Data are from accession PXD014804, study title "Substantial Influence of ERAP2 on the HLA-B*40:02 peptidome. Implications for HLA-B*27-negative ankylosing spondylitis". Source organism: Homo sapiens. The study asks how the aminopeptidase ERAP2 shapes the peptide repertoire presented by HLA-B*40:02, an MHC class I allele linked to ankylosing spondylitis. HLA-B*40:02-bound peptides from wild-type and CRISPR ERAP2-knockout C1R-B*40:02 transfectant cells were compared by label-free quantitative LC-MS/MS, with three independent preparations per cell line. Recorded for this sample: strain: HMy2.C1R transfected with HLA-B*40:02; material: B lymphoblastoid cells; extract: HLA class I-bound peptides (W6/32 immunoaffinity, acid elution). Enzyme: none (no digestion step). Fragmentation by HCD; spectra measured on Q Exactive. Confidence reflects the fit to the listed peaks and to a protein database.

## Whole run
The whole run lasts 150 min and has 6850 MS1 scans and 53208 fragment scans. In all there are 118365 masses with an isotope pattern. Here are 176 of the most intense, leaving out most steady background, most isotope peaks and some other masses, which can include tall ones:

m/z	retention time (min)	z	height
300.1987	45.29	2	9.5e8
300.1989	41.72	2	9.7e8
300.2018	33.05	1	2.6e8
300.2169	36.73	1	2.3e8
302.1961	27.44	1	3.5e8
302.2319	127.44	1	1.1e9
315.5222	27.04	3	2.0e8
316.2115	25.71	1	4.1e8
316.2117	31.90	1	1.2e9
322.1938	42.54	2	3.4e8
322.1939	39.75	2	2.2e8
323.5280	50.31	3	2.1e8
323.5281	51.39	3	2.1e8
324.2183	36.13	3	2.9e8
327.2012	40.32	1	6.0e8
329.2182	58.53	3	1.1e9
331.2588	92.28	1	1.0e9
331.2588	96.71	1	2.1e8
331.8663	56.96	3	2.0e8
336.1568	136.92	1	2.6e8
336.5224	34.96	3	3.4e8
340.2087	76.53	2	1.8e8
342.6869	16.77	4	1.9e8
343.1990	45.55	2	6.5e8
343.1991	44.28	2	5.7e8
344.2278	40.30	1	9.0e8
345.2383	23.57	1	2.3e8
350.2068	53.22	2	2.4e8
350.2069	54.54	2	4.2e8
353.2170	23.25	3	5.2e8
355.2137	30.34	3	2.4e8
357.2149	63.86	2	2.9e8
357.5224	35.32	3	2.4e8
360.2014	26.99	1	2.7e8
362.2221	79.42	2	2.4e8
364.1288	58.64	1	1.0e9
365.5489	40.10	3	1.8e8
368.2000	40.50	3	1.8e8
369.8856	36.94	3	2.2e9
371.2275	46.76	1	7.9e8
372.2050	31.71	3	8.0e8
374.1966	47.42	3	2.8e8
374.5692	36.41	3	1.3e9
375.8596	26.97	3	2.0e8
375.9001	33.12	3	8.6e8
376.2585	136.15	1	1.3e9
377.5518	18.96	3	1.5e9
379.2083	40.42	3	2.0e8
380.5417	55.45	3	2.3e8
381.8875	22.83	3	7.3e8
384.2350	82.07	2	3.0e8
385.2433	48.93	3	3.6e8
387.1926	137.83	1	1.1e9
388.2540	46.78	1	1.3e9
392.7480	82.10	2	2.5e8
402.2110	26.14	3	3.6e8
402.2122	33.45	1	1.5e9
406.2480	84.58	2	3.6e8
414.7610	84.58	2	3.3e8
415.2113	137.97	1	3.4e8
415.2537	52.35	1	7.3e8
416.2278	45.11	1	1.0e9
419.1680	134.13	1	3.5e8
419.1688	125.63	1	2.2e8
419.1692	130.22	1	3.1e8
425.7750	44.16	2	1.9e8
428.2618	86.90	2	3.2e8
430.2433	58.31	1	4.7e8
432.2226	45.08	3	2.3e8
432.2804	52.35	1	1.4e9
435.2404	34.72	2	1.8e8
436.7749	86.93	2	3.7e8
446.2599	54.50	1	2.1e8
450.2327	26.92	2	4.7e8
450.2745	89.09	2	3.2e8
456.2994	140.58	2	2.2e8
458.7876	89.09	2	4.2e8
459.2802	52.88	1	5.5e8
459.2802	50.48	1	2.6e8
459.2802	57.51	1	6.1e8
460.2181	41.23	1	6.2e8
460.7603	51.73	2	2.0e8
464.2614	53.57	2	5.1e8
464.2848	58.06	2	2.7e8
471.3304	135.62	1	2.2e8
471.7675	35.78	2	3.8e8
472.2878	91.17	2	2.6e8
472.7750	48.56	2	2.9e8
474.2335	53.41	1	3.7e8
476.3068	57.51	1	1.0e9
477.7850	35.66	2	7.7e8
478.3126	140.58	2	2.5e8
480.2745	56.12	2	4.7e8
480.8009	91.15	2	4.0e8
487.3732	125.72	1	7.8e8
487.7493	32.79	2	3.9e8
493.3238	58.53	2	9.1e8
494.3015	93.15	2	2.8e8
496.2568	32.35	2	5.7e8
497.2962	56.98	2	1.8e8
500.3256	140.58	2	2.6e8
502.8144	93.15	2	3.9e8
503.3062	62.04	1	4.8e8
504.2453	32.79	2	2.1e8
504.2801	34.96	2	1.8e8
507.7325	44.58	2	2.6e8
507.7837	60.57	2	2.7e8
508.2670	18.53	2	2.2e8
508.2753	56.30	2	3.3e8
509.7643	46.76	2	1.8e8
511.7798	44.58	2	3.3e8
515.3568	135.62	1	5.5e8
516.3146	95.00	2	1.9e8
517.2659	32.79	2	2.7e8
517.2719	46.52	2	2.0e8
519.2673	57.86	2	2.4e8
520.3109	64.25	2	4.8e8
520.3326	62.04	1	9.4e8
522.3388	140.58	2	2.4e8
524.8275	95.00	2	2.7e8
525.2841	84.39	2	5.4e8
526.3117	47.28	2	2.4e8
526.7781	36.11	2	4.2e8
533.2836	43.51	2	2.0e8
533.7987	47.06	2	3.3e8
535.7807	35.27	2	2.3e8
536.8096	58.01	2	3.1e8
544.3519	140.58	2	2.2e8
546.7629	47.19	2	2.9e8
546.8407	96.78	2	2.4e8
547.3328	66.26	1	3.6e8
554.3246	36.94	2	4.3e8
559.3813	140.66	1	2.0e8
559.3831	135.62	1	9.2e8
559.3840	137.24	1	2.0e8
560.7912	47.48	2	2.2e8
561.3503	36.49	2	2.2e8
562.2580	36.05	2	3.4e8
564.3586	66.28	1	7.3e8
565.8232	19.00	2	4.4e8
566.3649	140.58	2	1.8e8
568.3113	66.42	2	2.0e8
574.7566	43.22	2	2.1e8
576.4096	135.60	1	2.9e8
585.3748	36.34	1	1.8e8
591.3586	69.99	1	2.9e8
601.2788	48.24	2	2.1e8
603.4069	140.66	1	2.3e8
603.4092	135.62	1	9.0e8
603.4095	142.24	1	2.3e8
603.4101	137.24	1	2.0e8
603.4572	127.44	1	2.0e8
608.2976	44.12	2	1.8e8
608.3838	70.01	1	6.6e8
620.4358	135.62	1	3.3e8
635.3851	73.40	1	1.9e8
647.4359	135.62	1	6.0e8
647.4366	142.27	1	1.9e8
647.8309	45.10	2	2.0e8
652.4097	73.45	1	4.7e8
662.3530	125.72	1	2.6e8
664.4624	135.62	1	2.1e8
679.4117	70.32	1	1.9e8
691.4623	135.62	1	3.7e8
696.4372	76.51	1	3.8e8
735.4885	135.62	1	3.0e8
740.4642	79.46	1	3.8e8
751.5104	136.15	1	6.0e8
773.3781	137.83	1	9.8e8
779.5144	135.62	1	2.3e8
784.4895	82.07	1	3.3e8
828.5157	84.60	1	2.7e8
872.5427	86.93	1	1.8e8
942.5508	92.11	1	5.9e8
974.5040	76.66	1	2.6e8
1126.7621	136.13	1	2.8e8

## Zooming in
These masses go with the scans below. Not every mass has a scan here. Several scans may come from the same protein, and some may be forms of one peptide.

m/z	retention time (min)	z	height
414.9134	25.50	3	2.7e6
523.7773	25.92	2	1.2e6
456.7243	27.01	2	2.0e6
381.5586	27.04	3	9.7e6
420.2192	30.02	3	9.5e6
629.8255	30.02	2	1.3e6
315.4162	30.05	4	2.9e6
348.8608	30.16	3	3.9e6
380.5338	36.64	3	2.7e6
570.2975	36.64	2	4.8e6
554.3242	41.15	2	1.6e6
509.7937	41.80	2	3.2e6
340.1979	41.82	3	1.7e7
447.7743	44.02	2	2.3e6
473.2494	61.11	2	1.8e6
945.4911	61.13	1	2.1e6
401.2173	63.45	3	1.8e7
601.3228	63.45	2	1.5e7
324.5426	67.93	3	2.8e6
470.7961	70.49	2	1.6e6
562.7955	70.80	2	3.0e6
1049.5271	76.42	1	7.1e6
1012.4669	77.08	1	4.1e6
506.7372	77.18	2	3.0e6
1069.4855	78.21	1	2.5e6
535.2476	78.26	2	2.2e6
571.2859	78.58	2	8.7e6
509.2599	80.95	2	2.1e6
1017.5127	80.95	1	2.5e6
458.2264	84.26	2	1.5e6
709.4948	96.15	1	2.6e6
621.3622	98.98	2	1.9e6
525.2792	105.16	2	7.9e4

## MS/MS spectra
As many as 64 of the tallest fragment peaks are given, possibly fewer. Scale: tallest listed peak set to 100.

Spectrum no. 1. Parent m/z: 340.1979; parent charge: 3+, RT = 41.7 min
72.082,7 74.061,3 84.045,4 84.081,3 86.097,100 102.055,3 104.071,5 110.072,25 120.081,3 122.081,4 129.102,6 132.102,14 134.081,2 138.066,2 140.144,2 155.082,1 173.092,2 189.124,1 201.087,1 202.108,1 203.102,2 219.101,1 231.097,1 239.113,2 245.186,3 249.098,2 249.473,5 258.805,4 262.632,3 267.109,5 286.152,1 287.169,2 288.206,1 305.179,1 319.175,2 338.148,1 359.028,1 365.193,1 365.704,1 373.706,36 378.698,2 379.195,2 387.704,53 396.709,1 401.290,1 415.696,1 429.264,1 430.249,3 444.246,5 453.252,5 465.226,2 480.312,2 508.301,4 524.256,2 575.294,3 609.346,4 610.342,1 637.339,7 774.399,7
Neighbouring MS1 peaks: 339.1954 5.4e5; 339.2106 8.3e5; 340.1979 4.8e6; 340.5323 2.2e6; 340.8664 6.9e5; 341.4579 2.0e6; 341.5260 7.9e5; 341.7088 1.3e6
Ions assigned: 132.102 y1, 245.186 y2, 267.109 b2, 524.256 b4, 262.632 b4^2, 637.339 b5, 319.175 b5^2, 774.399 b6, 387.704 b6^2, 444.246 b7^2, 249.098 b2-H2O, 378.698 b6-H2O^2, 239.113 a2, 609.346 a5, 203.102 int. ET-CO, 231.097 int. ET, 508.301 int. TRIH, 74.061 immonium T, 84.045 immonium E-H2O, 86.097 immonium L/I, 102.055 immonium E, 110.072 immonium H
Candidate sequences:
* HETRIHIL | secure, 99%

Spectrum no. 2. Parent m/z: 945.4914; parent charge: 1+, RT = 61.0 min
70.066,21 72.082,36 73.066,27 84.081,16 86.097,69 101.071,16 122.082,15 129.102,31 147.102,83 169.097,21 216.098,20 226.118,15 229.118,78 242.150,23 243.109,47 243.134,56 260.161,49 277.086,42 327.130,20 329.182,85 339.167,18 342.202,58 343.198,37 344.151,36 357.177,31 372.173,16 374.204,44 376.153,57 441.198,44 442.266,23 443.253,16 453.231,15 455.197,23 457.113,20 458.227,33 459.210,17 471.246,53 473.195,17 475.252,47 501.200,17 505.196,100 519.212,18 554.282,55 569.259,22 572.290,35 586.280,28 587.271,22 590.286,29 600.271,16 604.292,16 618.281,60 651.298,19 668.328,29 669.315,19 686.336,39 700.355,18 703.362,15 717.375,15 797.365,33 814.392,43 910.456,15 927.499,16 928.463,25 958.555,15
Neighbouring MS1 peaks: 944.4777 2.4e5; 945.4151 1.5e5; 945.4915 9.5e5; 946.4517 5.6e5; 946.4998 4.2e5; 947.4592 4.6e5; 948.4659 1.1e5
Ions assigned: 260.161 y2, 374.204 y3, 475.252 y4, 604.292 y5, 717.375 y6, 229.118 b2, 342.202 b3, 471.246 b4, 572.290 b5, 686.336 b6, 814.392 b7, 242.150 y2-H2O, 458.227 y4-NH3, 586.280 y5-H2O, 587.271 y5-NH3, 700.355 y6-NH3, 453.231 b4-H2O, 554.282 b5-H2O, 668.328 b6-H2O, 669.315 b6-NH3, 797.365 b7-NH3, 443.253 a4, 928.463 p-NH3, 216.098 int. TN, 243.109 int. NQ, 243.134 int. EI, 72.082 immonium V, 86.097 immonium L/I, 101.071 immonium Q
Candidate sequences:
* VEIETNQL | secure, 99%

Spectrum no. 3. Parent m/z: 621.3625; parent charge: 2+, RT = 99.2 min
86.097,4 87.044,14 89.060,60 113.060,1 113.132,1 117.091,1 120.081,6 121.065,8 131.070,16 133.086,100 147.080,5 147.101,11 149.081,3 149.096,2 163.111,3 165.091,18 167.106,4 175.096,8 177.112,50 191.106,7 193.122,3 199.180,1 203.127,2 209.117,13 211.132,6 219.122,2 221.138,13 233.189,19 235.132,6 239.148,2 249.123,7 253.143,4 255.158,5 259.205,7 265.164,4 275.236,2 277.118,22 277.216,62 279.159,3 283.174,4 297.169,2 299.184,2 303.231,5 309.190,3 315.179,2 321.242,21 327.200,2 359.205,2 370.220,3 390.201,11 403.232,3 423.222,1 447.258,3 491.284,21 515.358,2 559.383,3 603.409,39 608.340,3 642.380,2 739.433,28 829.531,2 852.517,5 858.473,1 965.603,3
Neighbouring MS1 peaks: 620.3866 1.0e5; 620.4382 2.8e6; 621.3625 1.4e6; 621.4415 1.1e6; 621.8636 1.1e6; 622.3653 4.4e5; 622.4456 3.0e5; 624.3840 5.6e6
Ions assigned: 642.380 y6, 739.433 y7, 370.220 y7^2, 852.517 y8, 965.603 y9, 277.118 b2, 390.201 b3, 249.123 a2, 86.097 immonium L/I, 120.081 immonium F
Candidate sequences:
* FEILPPDIGKL | probable, 90%

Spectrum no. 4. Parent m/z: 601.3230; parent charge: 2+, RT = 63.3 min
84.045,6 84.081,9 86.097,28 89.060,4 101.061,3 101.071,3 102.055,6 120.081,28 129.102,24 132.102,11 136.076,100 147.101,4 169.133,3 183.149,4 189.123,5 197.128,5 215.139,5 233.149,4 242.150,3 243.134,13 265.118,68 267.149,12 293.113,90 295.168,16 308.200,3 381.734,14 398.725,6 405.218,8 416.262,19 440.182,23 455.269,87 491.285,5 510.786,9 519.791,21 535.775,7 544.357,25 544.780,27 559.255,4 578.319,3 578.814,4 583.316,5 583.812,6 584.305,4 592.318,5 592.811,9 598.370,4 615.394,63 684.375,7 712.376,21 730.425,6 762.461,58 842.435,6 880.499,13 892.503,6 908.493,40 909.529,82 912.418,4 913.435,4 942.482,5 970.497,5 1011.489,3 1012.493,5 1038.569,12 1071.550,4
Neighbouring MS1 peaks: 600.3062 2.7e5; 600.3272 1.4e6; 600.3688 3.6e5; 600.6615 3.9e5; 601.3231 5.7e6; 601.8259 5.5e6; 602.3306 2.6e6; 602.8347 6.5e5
Ions assigned: 132.102 y1, 416.262 y3, 544.357 y4, 615.394 y5, 308.200 y5^2, 762.461 y6, 381.734 y6^2, 909.529 y7, 455.269 y7^2, 1038.569 y8, 519.791 y8^2, 293.113 b2, 440.182 b3, 942.482 b7, 535.775 b8^2, 242.150 y2-H2O, 243.134 y2-NH3, 598.370 y5-NH3, 892.503 y7-NH3, 510.786 y8-H2O^2, 265.118 a2, 592.318 p-H2O^2, 592.811 p-NH3^2, 84.045 immonium E-H2O, 84.081 immonium K-NH3, 86.097 immonium L/I, 101.071 immonium Q, 102.055 immonium E, 120.081 immonium F, 136.076 immonium Y
Candidate sequences:
* YEFFAKRQL | secure, 99%

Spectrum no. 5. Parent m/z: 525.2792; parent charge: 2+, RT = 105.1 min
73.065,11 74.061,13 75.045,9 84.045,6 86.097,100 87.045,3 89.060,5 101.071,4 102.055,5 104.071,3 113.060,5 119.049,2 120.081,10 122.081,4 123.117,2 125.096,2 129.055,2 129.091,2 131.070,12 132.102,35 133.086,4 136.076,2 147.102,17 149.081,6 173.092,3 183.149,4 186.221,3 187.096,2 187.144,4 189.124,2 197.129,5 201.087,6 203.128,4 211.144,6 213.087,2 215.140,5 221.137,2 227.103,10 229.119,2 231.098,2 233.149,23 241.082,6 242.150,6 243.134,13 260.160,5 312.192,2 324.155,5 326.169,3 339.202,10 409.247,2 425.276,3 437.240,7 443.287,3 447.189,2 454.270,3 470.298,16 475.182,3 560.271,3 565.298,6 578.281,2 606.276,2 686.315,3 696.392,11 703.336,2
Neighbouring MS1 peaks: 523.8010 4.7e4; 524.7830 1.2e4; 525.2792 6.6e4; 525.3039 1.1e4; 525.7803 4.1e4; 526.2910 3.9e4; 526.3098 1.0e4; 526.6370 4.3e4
Ions assigned: 132.102 y1, 260.160 y2, 470.298 y4, 696.392 y6, 241.082 b2, 242.150 y2-H2O, 243.134 y2-NH3, 84.045 a1, 213.087 a2, 326.169 a3, 183.149 int. IP-CO, 211.144 int. IP, 227.103 int. PE, 324.155 int. PEP, 339.202 int. PLQ, 437.240 int. IPEP, 565.298 int. PEPLQ, 86.097 immonium L/I, 101.071 immonium Q, 102.055 immonium E
Candidate sequences:
* [Gln->pyro-Glu]-QEIPEPLQL | secure, 98%

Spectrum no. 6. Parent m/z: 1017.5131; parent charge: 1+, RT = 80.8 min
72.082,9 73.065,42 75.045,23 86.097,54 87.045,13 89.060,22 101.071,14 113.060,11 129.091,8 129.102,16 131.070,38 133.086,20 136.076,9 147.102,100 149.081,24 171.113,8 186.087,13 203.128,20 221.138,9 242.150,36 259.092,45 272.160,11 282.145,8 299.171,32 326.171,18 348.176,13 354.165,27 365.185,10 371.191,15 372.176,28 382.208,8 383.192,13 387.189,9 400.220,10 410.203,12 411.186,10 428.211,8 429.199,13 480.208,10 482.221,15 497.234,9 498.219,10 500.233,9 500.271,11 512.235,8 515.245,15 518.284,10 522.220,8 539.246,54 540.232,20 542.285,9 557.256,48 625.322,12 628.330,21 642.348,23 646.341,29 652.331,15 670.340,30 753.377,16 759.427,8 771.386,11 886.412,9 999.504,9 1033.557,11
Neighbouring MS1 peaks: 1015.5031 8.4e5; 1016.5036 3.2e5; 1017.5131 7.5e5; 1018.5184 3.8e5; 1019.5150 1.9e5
Ions assigned: 348.176 y3, 518.284 y5, 646.341 y6, 759.427 y7, 259.092 b2, 372.176 b3, 500.233 b4, 557.256 b5, 670.340 b6, 771.386 b7, 886.412 b8, 500.271 y5-H2O, 628.330 y6-H2O, 482.221 b4-H2O, 539.246 b5-H2O, 540.232 b5-NH3, 652.331 b6-H2O, 753.377 b7-H2O, 642.348 a6, 999.504 p-H2O, 272.160 int. GLT, 299.171 int. IQG, 371.191 int. EIQ, 387.189 int. GLTD, 400.220 int. QGLT, 428.211 int. EIQG, 86.097 immonium L/I, 101.071 immonium Q
Candidate sequences:
* EEIQGLTDL | secure, 99%

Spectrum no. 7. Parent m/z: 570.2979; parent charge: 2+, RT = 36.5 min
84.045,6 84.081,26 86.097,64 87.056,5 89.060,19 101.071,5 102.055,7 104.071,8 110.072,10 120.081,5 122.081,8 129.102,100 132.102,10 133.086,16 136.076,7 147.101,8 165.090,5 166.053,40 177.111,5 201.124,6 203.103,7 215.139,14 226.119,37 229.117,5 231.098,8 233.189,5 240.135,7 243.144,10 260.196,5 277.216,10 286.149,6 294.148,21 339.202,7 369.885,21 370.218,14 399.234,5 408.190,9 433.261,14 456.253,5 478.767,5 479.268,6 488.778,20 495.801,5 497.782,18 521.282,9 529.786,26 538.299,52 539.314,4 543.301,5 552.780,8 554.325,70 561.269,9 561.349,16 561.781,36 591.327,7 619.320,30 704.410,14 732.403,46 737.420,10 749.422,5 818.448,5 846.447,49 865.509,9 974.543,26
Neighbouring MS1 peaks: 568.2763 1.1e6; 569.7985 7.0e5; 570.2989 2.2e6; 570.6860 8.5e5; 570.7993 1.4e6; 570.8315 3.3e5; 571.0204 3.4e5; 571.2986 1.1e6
Ions assigned: 166.053 y1, 294.148 y2, 408.190 y3, 286.149 b2, 399.234 b3, 456.253 b4, 619.320 b5, 732.403 b6, 846.447 b7, 974.543 b8, 478.767 b8-H2O^2, 591.327 a5, 704.410 a6, 818.448 a7, 538.299 p-CH4SO^2, 561.781 p-NH3^2, 84.045 immonium E-H2O, 84.081 immonium K-NH3, 86.097 immonium L/I, 87.056 immonium N, 102.055 immonium E, 136.076 immonium Y
Candidate sequences:
* RELGYLNKM[Oxidation] | secure, 99%

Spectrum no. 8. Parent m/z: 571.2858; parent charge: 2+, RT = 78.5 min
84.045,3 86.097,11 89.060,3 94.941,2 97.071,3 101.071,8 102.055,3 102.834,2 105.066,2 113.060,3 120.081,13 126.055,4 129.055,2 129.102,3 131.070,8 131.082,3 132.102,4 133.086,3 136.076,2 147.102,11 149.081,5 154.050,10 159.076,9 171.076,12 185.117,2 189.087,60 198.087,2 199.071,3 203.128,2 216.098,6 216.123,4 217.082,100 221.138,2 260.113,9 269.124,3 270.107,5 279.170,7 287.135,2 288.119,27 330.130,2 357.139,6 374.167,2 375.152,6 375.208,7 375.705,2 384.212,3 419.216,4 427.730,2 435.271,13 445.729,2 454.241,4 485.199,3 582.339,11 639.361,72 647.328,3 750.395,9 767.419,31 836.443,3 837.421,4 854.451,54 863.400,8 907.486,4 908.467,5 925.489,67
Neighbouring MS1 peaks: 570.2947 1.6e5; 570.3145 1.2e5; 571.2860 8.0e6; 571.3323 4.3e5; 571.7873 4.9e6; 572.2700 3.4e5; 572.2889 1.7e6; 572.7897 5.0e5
Ions assigned: 132.102 y1, 279.170 y2, 435.271 y3, 582.339 y4, 639.361 y5, 767.419 y6, 384.212 y6^2, 854.451 y7, 427.730 y7^2, 925.489 y8, 217.082 b2, 288.119 b3, 375.152 b4, 863.400 b8, 750.395 y6-NH3, 836.443 y7-H2O, 837.421 y7-NH3, 419.216 y7-NH3^2, 907.486 y8-H2O, 908.467 y8-NH3, 454.241 y8-H2O^2, 199.071 b2-H2O, 270.107 b3-H2O, 357.139 b4-H2O, 485.199 b5-H2O, 189.087 a2, 131.082 int. AS-CO, 159.076 int. AS, 198.087 int. SQ-H2O, 216.098 int. SQ, 269.124 int. ASQ-H2O, 287.135 int. ASQ, 84.045 immonium E-H2O, 86.097 immonium L/I, 101.071 immonium Q, 102.055 immonium E, 120.081 immonium F
Candidate sequences:
* SEASQGFRFL | secure, 99%

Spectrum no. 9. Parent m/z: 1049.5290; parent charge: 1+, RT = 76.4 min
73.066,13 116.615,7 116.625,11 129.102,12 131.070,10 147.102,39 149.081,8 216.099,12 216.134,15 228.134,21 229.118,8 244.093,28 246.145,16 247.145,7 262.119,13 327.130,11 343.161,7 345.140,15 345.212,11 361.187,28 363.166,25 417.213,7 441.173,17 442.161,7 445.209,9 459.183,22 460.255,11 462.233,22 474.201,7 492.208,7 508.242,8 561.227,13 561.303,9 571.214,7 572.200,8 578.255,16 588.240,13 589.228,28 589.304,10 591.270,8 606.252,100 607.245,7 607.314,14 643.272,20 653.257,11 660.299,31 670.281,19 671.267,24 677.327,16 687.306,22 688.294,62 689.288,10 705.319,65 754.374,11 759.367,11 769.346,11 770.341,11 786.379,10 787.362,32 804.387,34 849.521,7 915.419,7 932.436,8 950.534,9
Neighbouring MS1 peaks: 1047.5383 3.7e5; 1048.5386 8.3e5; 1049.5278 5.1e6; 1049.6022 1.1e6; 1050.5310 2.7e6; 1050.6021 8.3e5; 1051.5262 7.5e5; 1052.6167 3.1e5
Ions assigned: 246.145 y2, 345.212 y3, 244.093 b2, 345.140 b3, 459.183 b4, 606.252 b5, 705.319 b6, 804.387 b7, 228.134 y2-H2O, 441.173 b4-H2O, 442.161 b4-NH3, 588.240 b5-H2O, 589.228 b5-NH3, 687.306 b6-H2O, 688.294 b6-NH3, 786.379 b7-H2O, 787.362 b7-NH3, 915.419 b8-NH3, 216.099 a2, 578.255 a5, 677.327 a6, 247.145 int. FV, 262.119 int. NF, 361.187 int. NFV, 363.166 int. TNF, 460.255 int. NFVV, 462.233 int. TNFV, 492.208 int. ETNF
Candidate sequences:
* NETNFVVQV | secure, 99%

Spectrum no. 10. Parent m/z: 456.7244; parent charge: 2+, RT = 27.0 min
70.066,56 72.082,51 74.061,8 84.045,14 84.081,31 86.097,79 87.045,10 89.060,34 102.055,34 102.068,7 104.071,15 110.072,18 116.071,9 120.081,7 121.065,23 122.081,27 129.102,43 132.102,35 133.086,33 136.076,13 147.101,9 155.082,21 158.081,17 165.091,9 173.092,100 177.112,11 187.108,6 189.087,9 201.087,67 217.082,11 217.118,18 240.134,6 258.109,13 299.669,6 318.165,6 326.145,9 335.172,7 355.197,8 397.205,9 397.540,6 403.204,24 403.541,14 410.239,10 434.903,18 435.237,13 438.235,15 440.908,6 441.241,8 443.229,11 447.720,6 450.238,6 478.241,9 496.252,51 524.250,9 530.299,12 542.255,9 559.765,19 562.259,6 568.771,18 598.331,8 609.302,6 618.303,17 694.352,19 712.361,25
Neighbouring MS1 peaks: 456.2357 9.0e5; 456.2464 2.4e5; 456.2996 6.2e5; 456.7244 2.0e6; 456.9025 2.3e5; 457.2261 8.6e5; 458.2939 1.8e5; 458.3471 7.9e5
Ions assigned: 217.118 y2, 318.165 y3, 542.255 y5, 712.361 y7, 201.087 b2, 258.109 b3, 102.055 y1-H2O, 524.250 y5-H2O, 694.352 y7-H2O, 173.092 a2, 447.720 p-H2O^2, 326.145 int. SHT, 70.066 immonium P, 74.061 immonium T, 84.045 immonium E-H2O, 86.097 immonium L/I, 110.072 immonium H
Candidate sequences:
* AEGLSHTPT | probable, 95%

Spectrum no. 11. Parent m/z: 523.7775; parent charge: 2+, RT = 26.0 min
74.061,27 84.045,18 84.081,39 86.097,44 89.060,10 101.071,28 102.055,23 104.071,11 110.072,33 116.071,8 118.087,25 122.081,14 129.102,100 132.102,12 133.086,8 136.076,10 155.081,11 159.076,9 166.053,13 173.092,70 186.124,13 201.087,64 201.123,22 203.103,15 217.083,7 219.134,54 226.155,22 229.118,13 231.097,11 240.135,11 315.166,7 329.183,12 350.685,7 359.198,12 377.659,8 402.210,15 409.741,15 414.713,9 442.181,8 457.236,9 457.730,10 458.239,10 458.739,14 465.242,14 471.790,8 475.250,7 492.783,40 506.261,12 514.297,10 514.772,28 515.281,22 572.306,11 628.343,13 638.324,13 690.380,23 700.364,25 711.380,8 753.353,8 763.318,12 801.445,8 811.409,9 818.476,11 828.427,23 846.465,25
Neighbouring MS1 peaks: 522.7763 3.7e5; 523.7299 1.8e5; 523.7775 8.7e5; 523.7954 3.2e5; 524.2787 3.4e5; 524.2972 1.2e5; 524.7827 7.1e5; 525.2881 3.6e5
Ions assigned: 118.087 y1, 219.134 y2, 475.250 y4, 846.465 y8, 201.087 b2, 572.306 b6, 700.364 b7, 350.685 b7^2, 828.427 b8, 414.713 b8^2, 465.242 b9^2, 201.123 y2-H2O, 329.183 y3-H2O, 457.236 y4-H2O, 173.092 a2, 514.772 p-H2O^2, 315.166 int. EGK, 74.061 immonium T, 84.045 immonium E-H2O, 84.081 immonium K-NH3, 101.071 immonium Q, 102.055 immonium E
Candidate sequences:
* AEGKSVQQTV | secure, 99%

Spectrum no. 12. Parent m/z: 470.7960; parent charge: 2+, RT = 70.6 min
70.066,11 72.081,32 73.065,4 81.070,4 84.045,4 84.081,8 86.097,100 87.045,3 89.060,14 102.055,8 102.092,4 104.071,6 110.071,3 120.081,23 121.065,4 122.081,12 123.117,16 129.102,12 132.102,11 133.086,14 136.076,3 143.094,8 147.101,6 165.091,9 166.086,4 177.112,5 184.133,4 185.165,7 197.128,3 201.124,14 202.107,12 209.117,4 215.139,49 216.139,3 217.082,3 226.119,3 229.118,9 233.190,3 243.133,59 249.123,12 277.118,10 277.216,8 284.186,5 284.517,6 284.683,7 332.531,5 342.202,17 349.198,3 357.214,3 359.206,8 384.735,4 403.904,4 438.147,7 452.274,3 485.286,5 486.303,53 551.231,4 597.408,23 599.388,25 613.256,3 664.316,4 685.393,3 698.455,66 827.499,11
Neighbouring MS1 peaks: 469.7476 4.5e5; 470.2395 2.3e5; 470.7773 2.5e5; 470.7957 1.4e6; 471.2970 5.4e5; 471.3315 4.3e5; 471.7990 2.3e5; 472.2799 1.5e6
Ions assigned: 132.102 y1, 486.303 y4, 599.388 y5, 698.455 y6, 827.499 y7, 243.133 b2, 342.202 b3, 215.139 a2, 201.124 int. EV-CO, 229.118 int. EV, 70.066 immonium P, 72.081 immonium V, 84.045 immonium E-H2O, 86.097 immonium L/I, 102.055 immonium E
Candidate sequences:
* LEVIPRTL | secure, 99%

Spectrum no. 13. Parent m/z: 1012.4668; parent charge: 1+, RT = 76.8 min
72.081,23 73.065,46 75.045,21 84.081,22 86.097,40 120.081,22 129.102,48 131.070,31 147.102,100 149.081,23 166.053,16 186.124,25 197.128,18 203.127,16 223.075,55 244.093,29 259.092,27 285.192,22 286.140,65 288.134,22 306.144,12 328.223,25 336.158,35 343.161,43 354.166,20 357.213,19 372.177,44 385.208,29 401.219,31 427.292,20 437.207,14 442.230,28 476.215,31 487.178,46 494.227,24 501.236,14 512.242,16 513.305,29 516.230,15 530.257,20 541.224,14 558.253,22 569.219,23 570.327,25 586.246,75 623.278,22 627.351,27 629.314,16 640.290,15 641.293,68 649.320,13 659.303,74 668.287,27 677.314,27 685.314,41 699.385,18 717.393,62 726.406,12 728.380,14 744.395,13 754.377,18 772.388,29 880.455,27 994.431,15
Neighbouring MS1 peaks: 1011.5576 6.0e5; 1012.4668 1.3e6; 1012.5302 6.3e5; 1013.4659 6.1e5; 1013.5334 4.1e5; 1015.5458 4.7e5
Ions assigned: 166.053 y1, 223.075 y2, 336.158 y3, 437.207 y4, 494.227 y5, 641.293 y6, 754.377 y7, 259.092 b2, 372.177 b3, 677.314 b6, 476.215 y5-H2O, 501.236 b4-H2O, 558.253 b5-H2O, 659.303 b6-H2O, 772.388 b7-H2O, 649.320 a6, 288.134 int. FGT-H2O, 306.144 int. FGT, 86.097 immonium L/I, 120.081 immonium F
Candidate sequences:
* EEIFGTIGM[Oxidation] | secure, 99%

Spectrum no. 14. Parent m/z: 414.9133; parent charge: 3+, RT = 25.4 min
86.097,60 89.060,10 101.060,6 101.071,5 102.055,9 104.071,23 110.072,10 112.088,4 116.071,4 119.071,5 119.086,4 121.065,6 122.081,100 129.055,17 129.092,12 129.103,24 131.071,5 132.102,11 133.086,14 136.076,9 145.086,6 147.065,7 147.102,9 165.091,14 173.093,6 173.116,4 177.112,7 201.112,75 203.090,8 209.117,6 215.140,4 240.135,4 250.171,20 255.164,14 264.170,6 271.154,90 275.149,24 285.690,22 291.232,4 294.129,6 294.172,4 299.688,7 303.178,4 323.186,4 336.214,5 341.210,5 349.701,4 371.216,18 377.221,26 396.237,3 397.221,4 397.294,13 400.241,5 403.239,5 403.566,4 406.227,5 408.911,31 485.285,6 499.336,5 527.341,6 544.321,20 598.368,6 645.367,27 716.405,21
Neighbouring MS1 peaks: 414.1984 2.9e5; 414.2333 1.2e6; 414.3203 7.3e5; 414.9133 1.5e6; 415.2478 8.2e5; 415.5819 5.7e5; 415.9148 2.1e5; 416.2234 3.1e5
Ions assigned: 132.102 y1, 544.321 y4, 645.367 y5, 323.186 y5^2, 716.405 y6, 264.170 b4^2, 598.368 b5, 299.688 b5^2, 349.701 y6-H2O^2, 396.237 b3-H2O, 397.221 b3-NH3, 255.164 b4-H2O^2, 341.210 b6-H2O^2, 408.911 p-H2O^3, 86.097 immonium L/I, 101.071 immonium Q, 102.055 immonium E, 112.088 immonium R-NH3
Candidate sequences:
* REKIATQQRL | probable, 90%

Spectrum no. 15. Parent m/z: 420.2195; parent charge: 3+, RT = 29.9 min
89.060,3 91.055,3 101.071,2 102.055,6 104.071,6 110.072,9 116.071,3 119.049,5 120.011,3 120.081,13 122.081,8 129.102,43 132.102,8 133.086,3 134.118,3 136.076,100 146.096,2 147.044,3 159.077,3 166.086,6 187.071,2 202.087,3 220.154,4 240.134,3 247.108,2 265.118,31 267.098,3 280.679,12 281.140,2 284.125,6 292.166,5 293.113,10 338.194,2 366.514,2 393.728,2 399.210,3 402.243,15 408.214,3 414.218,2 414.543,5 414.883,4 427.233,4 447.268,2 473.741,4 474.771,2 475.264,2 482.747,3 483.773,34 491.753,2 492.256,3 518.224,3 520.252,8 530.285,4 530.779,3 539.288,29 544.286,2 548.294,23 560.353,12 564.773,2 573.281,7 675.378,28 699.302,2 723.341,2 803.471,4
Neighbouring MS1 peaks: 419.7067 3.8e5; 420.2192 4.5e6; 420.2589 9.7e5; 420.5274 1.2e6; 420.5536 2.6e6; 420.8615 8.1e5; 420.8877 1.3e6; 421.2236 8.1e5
Ions assigned: 132.102 y1, 560.353 y5, 280.679 y5^2, 675.378 y6, 338.194 y6^2, 803.471 y7, 402.243 y7^2, 483.773 y8^2, 548.294 y9^2, 293.113 b2, 699.302 b5, 393.728 y7-NH3^2, 474.771 y8-H2O^2, 475.264 y8-NH3^2, 539.288 y9-H2O^2, 284.125 b4-NH3^2, 265.118 a2, 414.218 p-H2O^3, 414.543 p-NH3^3, 292.166 int. YK, 102.055 immonium E, 136.076 immonium Y
Candidate sequences:
* YEYKDGSRKL | secure, 99%

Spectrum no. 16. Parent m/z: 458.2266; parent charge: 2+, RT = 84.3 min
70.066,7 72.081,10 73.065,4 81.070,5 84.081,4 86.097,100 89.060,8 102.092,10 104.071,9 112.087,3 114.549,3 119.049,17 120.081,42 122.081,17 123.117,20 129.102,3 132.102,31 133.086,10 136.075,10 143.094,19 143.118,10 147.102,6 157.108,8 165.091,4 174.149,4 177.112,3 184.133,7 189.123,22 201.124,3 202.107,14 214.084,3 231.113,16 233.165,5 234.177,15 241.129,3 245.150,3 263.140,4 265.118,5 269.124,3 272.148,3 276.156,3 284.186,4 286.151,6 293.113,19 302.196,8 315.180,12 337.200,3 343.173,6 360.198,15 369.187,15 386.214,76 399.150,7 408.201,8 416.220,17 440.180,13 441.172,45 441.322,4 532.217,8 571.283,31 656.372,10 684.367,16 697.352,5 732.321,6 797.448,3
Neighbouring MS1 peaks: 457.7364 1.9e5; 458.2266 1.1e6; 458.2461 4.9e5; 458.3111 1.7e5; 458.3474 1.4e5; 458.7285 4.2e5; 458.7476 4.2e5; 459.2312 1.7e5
Ions assigned: 132.102 y1, 189.123 y2, 276.156 y3, 293.113 b2, 440.180 b3, 265.118 a2, 86.097 immonium L/I, 120.081 immonium F, 136.075 immonium Y
Candidate sequences:
* YEFISSGL | probable, 90%

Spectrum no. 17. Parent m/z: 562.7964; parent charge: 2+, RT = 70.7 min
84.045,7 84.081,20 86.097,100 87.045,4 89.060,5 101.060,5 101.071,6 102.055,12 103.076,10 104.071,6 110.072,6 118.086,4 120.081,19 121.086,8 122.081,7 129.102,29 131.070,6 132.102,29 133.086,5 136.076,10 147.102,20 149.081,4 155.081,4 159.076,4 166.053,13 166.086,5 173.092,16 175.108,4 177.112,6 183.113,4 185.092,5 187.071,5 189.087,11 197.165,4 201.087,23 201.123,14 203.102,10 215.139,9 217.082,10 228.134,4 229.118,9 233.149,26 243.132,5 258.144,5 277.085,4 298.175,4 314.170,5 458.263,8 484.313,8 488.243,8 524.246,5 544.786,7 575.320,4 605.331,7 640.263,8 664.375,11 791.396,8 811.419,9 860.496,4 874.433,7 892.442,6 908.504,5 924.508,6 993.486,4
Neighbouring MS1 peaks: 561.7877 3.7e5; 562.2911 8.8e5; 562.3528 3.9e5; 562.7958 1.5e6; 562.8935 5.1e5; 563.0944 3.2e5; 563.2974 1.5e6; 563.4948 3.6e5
Ions assigned: 132.102 y1, 233.149 y2, 908.504 y8, 217.082 b2, 458.263 b4, 605.331 b5, 791.396 b7, 892.442 b8, 993.486 b9, 215.139 y2-H2O, 874.433 b8-H2O, 488.243 b9-H2O^2, 189.087 a2, 84.045 immonium E-H2O, 84.081 immonium K-NH3, 86.097 immonium L/I, 102.055 immonium E, 120.081 immonium F
Candidate sequences:
* SEKLFGETTL | probable, 85%
* KTDIFGETTL | outside chance, 10%

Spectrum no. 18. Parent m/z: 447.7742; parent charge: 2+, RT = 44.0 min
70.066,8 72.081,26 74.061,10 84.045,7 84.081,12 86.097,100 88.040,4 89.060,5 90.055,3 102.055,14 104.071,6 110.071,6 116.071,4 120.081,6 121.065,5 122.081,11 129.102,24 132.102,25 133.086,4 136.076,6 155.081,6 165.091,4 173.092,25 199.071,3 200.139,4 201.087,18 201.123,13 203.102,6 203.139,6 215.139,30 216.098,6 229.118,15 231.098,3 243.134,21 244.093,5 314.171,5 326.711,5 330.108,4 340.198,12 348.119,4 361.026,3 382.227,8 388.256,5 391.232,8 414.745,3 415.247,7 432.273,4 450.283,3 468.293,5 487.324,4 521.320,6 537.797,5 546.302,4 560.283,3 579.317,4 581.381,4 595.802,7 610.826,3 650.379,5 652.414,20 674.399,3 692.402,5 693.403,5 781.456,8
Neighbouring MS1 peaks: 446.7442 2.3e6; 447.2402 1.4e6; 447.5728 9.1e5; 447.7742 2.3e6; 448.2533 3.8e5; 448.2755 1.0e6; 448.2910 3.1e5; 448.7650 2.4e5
Ions assigned: 132.102 y1, 203.139 y2, 340.198 y3, 468.293 y4, 581.381 y5, 652.414 y6, 326.711 y6^2, 781.456 y7, 391.232 y7^2, 243.134 b2, 314.171 b3, 692.402 b6, 382.227 b7^2, 450.283 y4-H2O, 674.399 b6-H2O, 215.139 a2, 173.092 int. EA-CO, 201.087 int. EA, 84.045 immonium E-H2O, 84.081 immonium K-NH3, 86.097 immonium L/I, 102.055 immonium E, 110.071 immonium H
Candidate sequences:
* LEALKHAL | secure, 99%

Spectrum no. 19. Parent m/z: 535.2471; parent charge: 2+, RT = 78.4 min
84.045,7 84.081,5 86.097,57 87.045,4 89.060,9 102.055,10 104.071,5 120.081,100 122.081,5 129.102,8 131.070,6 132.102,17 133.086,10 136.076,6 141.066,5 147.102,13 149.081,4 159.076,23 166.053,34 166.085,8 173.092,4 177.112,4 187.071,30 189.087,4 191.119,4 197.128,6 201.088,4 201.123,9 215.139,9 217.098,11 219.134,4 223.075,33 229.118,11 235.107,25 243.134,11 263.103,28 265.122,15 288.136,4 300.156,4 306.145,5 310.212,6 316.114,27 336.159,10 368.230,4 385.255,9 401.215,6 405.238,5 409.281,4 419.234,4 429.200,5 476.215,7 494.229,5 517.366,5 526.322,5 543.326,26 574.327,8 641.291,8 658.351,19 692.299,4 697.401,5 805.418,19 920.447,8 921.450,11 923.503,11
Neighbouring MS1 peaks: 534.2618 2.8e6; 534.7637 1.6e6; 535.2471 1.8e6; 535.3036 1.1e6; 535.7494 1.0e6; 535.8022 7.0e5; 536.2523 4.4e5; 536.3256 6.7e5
Relative to scan 13, the neutral mass is about 57.02 Da heavier. Recurring here: that scan's y1, y2, y3, y5 and y6. Shifted by that mass: that scan's b2 to 316.114 (b3 here), b3 to 429.200 (b4 here).
Ions assigned: 166.053 y1, 223.075 y2, 336.159 y3, 494.229 y5, 641.291 y6, 187.071 b2, 316.114 b3, 429.200 b4, 476.215 y5-H2O, 159.076 a2, 197.128 int. TI-H2O, 215.139 int. TI, 243.134 int. EI, 288.136 int. FGT-H2O, 306.145 int. FGT, 84.045 immonium E-H2O, 86.097 immonium L/I, 102.055 immonium E, 120.081 immonium F
Candidate sequences:
* GEEIFGTIGM[Oxidation] | secure, 99%
Probably co-isolated: FDFDGTPRL (2+), giving 132.102 y1, 263.103 b2, 385.255 y3, 543.326 y5, 658.351 y6, 805.418 y7, 920.447 y8

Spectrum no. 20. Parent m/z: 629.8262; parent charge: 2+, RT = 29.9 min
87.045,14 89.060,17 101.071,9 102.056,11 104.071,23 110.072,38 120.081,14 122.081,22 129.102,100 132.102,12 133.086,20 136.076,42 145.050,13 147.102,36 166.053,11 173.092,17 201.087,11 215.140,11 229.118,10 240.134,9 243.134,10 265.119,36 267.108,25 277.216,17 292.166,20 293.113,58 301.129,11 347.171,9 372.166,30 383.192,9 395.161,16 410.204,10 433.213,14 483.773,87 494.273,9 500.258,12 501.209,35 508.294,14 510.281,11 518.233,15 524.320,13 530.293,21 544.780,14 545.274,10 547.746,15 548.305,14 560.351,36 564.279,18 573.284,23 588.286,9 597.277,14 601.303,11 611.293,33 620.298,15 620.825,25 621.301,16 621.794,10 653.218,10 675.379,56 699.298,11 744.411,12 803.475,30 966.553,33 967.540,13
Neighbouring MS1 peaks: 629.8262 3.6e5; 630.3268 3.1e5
Same neutral mass as scan 15, in a different charge state and at about the same time. Recurring here: scan 15's b2, b5, y1, y5, y6, y7 and y8^2.
Ions assigned: 132.102 y1, 560.351 y5, 675.379 y6, 803.475 y7, 483.773 y8^2, 293.113 b2, 699.298 b5, 564.279 b9^2, 265.119 a2, 620.825 p-H2O^2, 102.056 immonium E, 136.076 immonium Y
Candidate sequences:
* YEYKDGSRKL | secure, 99%

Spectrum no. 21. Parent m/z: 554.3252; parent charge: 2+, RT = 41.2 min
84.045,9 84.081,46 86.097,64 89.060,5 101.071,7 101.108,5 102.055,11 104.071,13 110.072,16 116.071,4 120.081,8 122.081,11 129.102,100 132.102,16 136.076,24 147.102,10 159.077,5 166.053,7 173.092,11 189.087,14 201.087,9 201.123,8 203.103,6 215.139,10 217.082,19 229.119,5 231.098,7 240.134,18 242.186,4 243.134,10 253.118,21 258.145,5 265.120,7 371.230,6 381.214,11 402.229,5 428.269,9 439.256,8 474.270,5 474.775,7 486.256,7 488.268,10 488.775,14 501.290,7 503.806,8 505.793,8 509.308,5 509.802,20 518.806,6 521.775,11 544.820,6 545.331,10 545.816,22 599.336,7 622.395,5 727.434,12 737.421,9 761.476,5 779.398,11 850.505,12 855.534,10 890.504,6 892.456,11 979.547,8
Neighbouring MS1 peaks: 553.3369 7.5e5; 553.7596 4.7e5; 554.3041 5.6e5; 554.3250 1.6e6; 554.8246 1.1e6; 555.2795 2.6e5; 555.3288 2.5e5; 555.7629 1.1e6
Ions assigned: 253.118 y2, 381.214 y3, 509.308 y4, 622.395 y5, 737.421 y6, 850.505 y7, 979.547 y8, 258.145 b2, 371.230 b3, 486.256 b4, 599.336 b5, 727.434 b6, 855.534 b7, 428.269 b7^2, 509.802 b8^2, 240.134 b2-H2O, 501.290 b8-NH3^2, 101.108 a1, 545.816 p-NH3^2, 84.045 immonium E-H2O, 84.081 immonium K-NH3, 86.097 immonium L/I, 102.055 immonium E, 136.076 immonium Y
Candidate sequences:
* KEIDIKKYA | secure, 99%

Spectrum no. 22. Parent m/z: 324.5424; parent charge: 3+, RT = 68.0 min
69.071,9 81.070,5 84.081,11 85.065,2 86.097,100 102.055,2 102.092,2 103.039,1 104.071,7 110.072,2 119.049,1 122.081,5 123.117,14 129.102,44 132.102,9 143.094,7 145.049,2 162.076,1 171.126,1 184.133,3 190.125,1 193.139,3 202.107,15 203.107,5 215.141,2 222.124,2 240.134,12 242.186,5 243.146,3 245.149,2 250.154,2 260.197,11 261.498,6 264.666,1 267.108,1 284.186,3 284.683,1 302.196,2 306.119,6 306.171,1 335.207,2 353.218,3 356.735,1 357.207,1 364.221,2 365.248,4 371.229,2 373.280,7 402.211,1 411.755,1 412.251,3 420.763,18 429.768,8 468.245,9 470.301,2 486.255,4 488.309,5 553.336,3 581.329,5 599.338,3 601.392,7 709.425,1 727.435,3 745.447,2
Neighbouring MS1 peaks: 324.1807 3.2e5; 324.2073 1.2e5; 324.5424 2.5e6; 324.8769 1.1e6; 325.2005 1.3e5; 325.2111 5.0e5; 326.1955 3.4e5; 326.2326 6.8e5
Ions assigned: 132.102 y1, 373.280 y3, 488.309 y4, 601.392 y5, 365.248 y6^2, 429.768 y7^2, 371.229 b3, 599.338 b5, 727.435 b6, 364.221 b6^2, 420.763 b7^2, 470.301 y4-H2O, 356.735 y6-NH3^2, 353.218 b3-H2O, 581.329 b5-H2O, 709.425 b6-H2O, 411.755 b7-H2O^2, 412.251 b7-NH3^2, 215.141 a2, 242.186 int. KL, 486.255 int. EKLD, 84.081 immonium K-NH3, 86.097 immonium L/I, 102.055 immonium E
Candidate sequences:
* IEKLDKLL | uncertain, 45%
* KLEDLKLL | outside chance, 25%
* IEKLDIKL | outside chance, 25%

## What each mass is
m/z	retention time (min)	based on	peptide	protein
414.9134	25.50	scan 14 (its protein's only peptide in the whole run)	REKIATQQRL	MNT (rests on one peptide)
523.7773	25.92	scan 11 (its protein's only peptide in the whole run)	AEGKSVQQTV	MED20 (rests on one peptide)
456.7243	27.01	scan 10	AEGLSHTPT	PELI1
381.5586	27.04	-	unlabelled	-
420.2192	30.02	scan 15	YEYKDGSRKL	PSMF1
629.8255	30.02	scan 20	YEYKDGSRKL	PSMF1
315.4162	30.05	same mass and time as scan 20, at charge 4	YEYKDGSRKL	PSMF1
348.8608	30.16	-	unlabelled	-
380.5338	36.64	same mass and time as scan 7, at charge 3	RELGYLNKM[Oxidation]	TIFA
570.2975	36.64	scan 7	RELGYLNKM[Oxidation]	TIFA
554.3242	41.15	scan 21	KEIDIKKYA	CCT3
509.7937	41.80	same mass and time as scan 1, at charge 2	HETRIHIL	NUP205
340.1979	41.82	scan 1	HETRIHIL	NUP205
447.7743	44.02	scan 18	LEALKHAL	COPS4
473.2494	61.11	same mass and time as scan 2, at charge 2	VEIETNQL	PELI1
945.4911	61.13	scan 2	VEIETNQL	PELI1
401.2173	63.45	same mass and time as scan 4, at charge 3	YEFFAKRQL	PPP1CA (or a close relative)
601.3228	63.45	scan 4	YEFFAKRQL	PPP1CA (or a close relative)
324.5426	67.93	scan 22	IEKLDKLL (only a guess)	CNTRL, if the peptide is right
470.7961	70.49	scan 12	LEVIPRTL	CCT3
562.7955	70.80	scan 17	SEKLFGETTL	KNTC1
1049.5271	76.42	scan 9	NETNFVVQV	CLPTM1
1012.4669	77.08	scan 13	EEIFGTIGM[Oxidation]	PRMT1
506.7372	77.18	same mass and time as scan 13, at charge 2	EEIFGTIGM[Oxidation]	PRMT1
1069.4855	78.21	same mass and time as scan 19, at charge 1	GEEIFGTIGM[Oxidation]	PRMT1
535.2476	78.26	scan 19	GEEIFGTIGM[Oxidation]	PRMT1
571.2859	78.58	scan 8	SEASQGFRFL	MARCHF7
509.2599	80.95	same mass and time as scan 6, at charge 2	EEIQGLTDL	CNTRL
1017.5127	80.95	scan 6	EEIQGLTDL	CNTRL
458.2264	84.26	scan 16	YEFISSGL	MARCHF7
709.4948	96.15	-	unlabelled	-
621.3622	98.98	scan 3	FEILPPDIGKL	RSU1
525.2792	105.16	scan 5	[Gln->pyro-Glu]-QEIPEPLQL	NUP205

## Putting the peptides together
- Scans 1 and 5: 2 peptides of Nuclear pore complex protein Nup205 (NUP205, Q92621). These scans cover residues 981-988 and 1193-1201 of its 2012 residues.
- Scans 2 and 10: 2 peptides of E3 ubiquitin-protein ligase pellino homolog 1 (PELI1, Q96FA3). These scans cover residues 231-238 and 256-264 of its 418 residues.
- Scans 8 and 16: 2 peptides of E3 ubiquitin-protein ligase MARCHF7 (MARCHF7, Q9H992). These scans cover residues 342-351 and 634-641 of its 704 residues.
- Scans 12 and 21: 2 peptides of T-complex protein 1 subunit gamma (CCT3, P49368). These scans cover residues 191-199 and 444-451 of its 545 residues.
- Scans 13 and 19: 2 peptides of Protein arginine N-methyltransferase 1 (PRMT1, Q99873). These scans cover residues 328-337 of its 371 residues.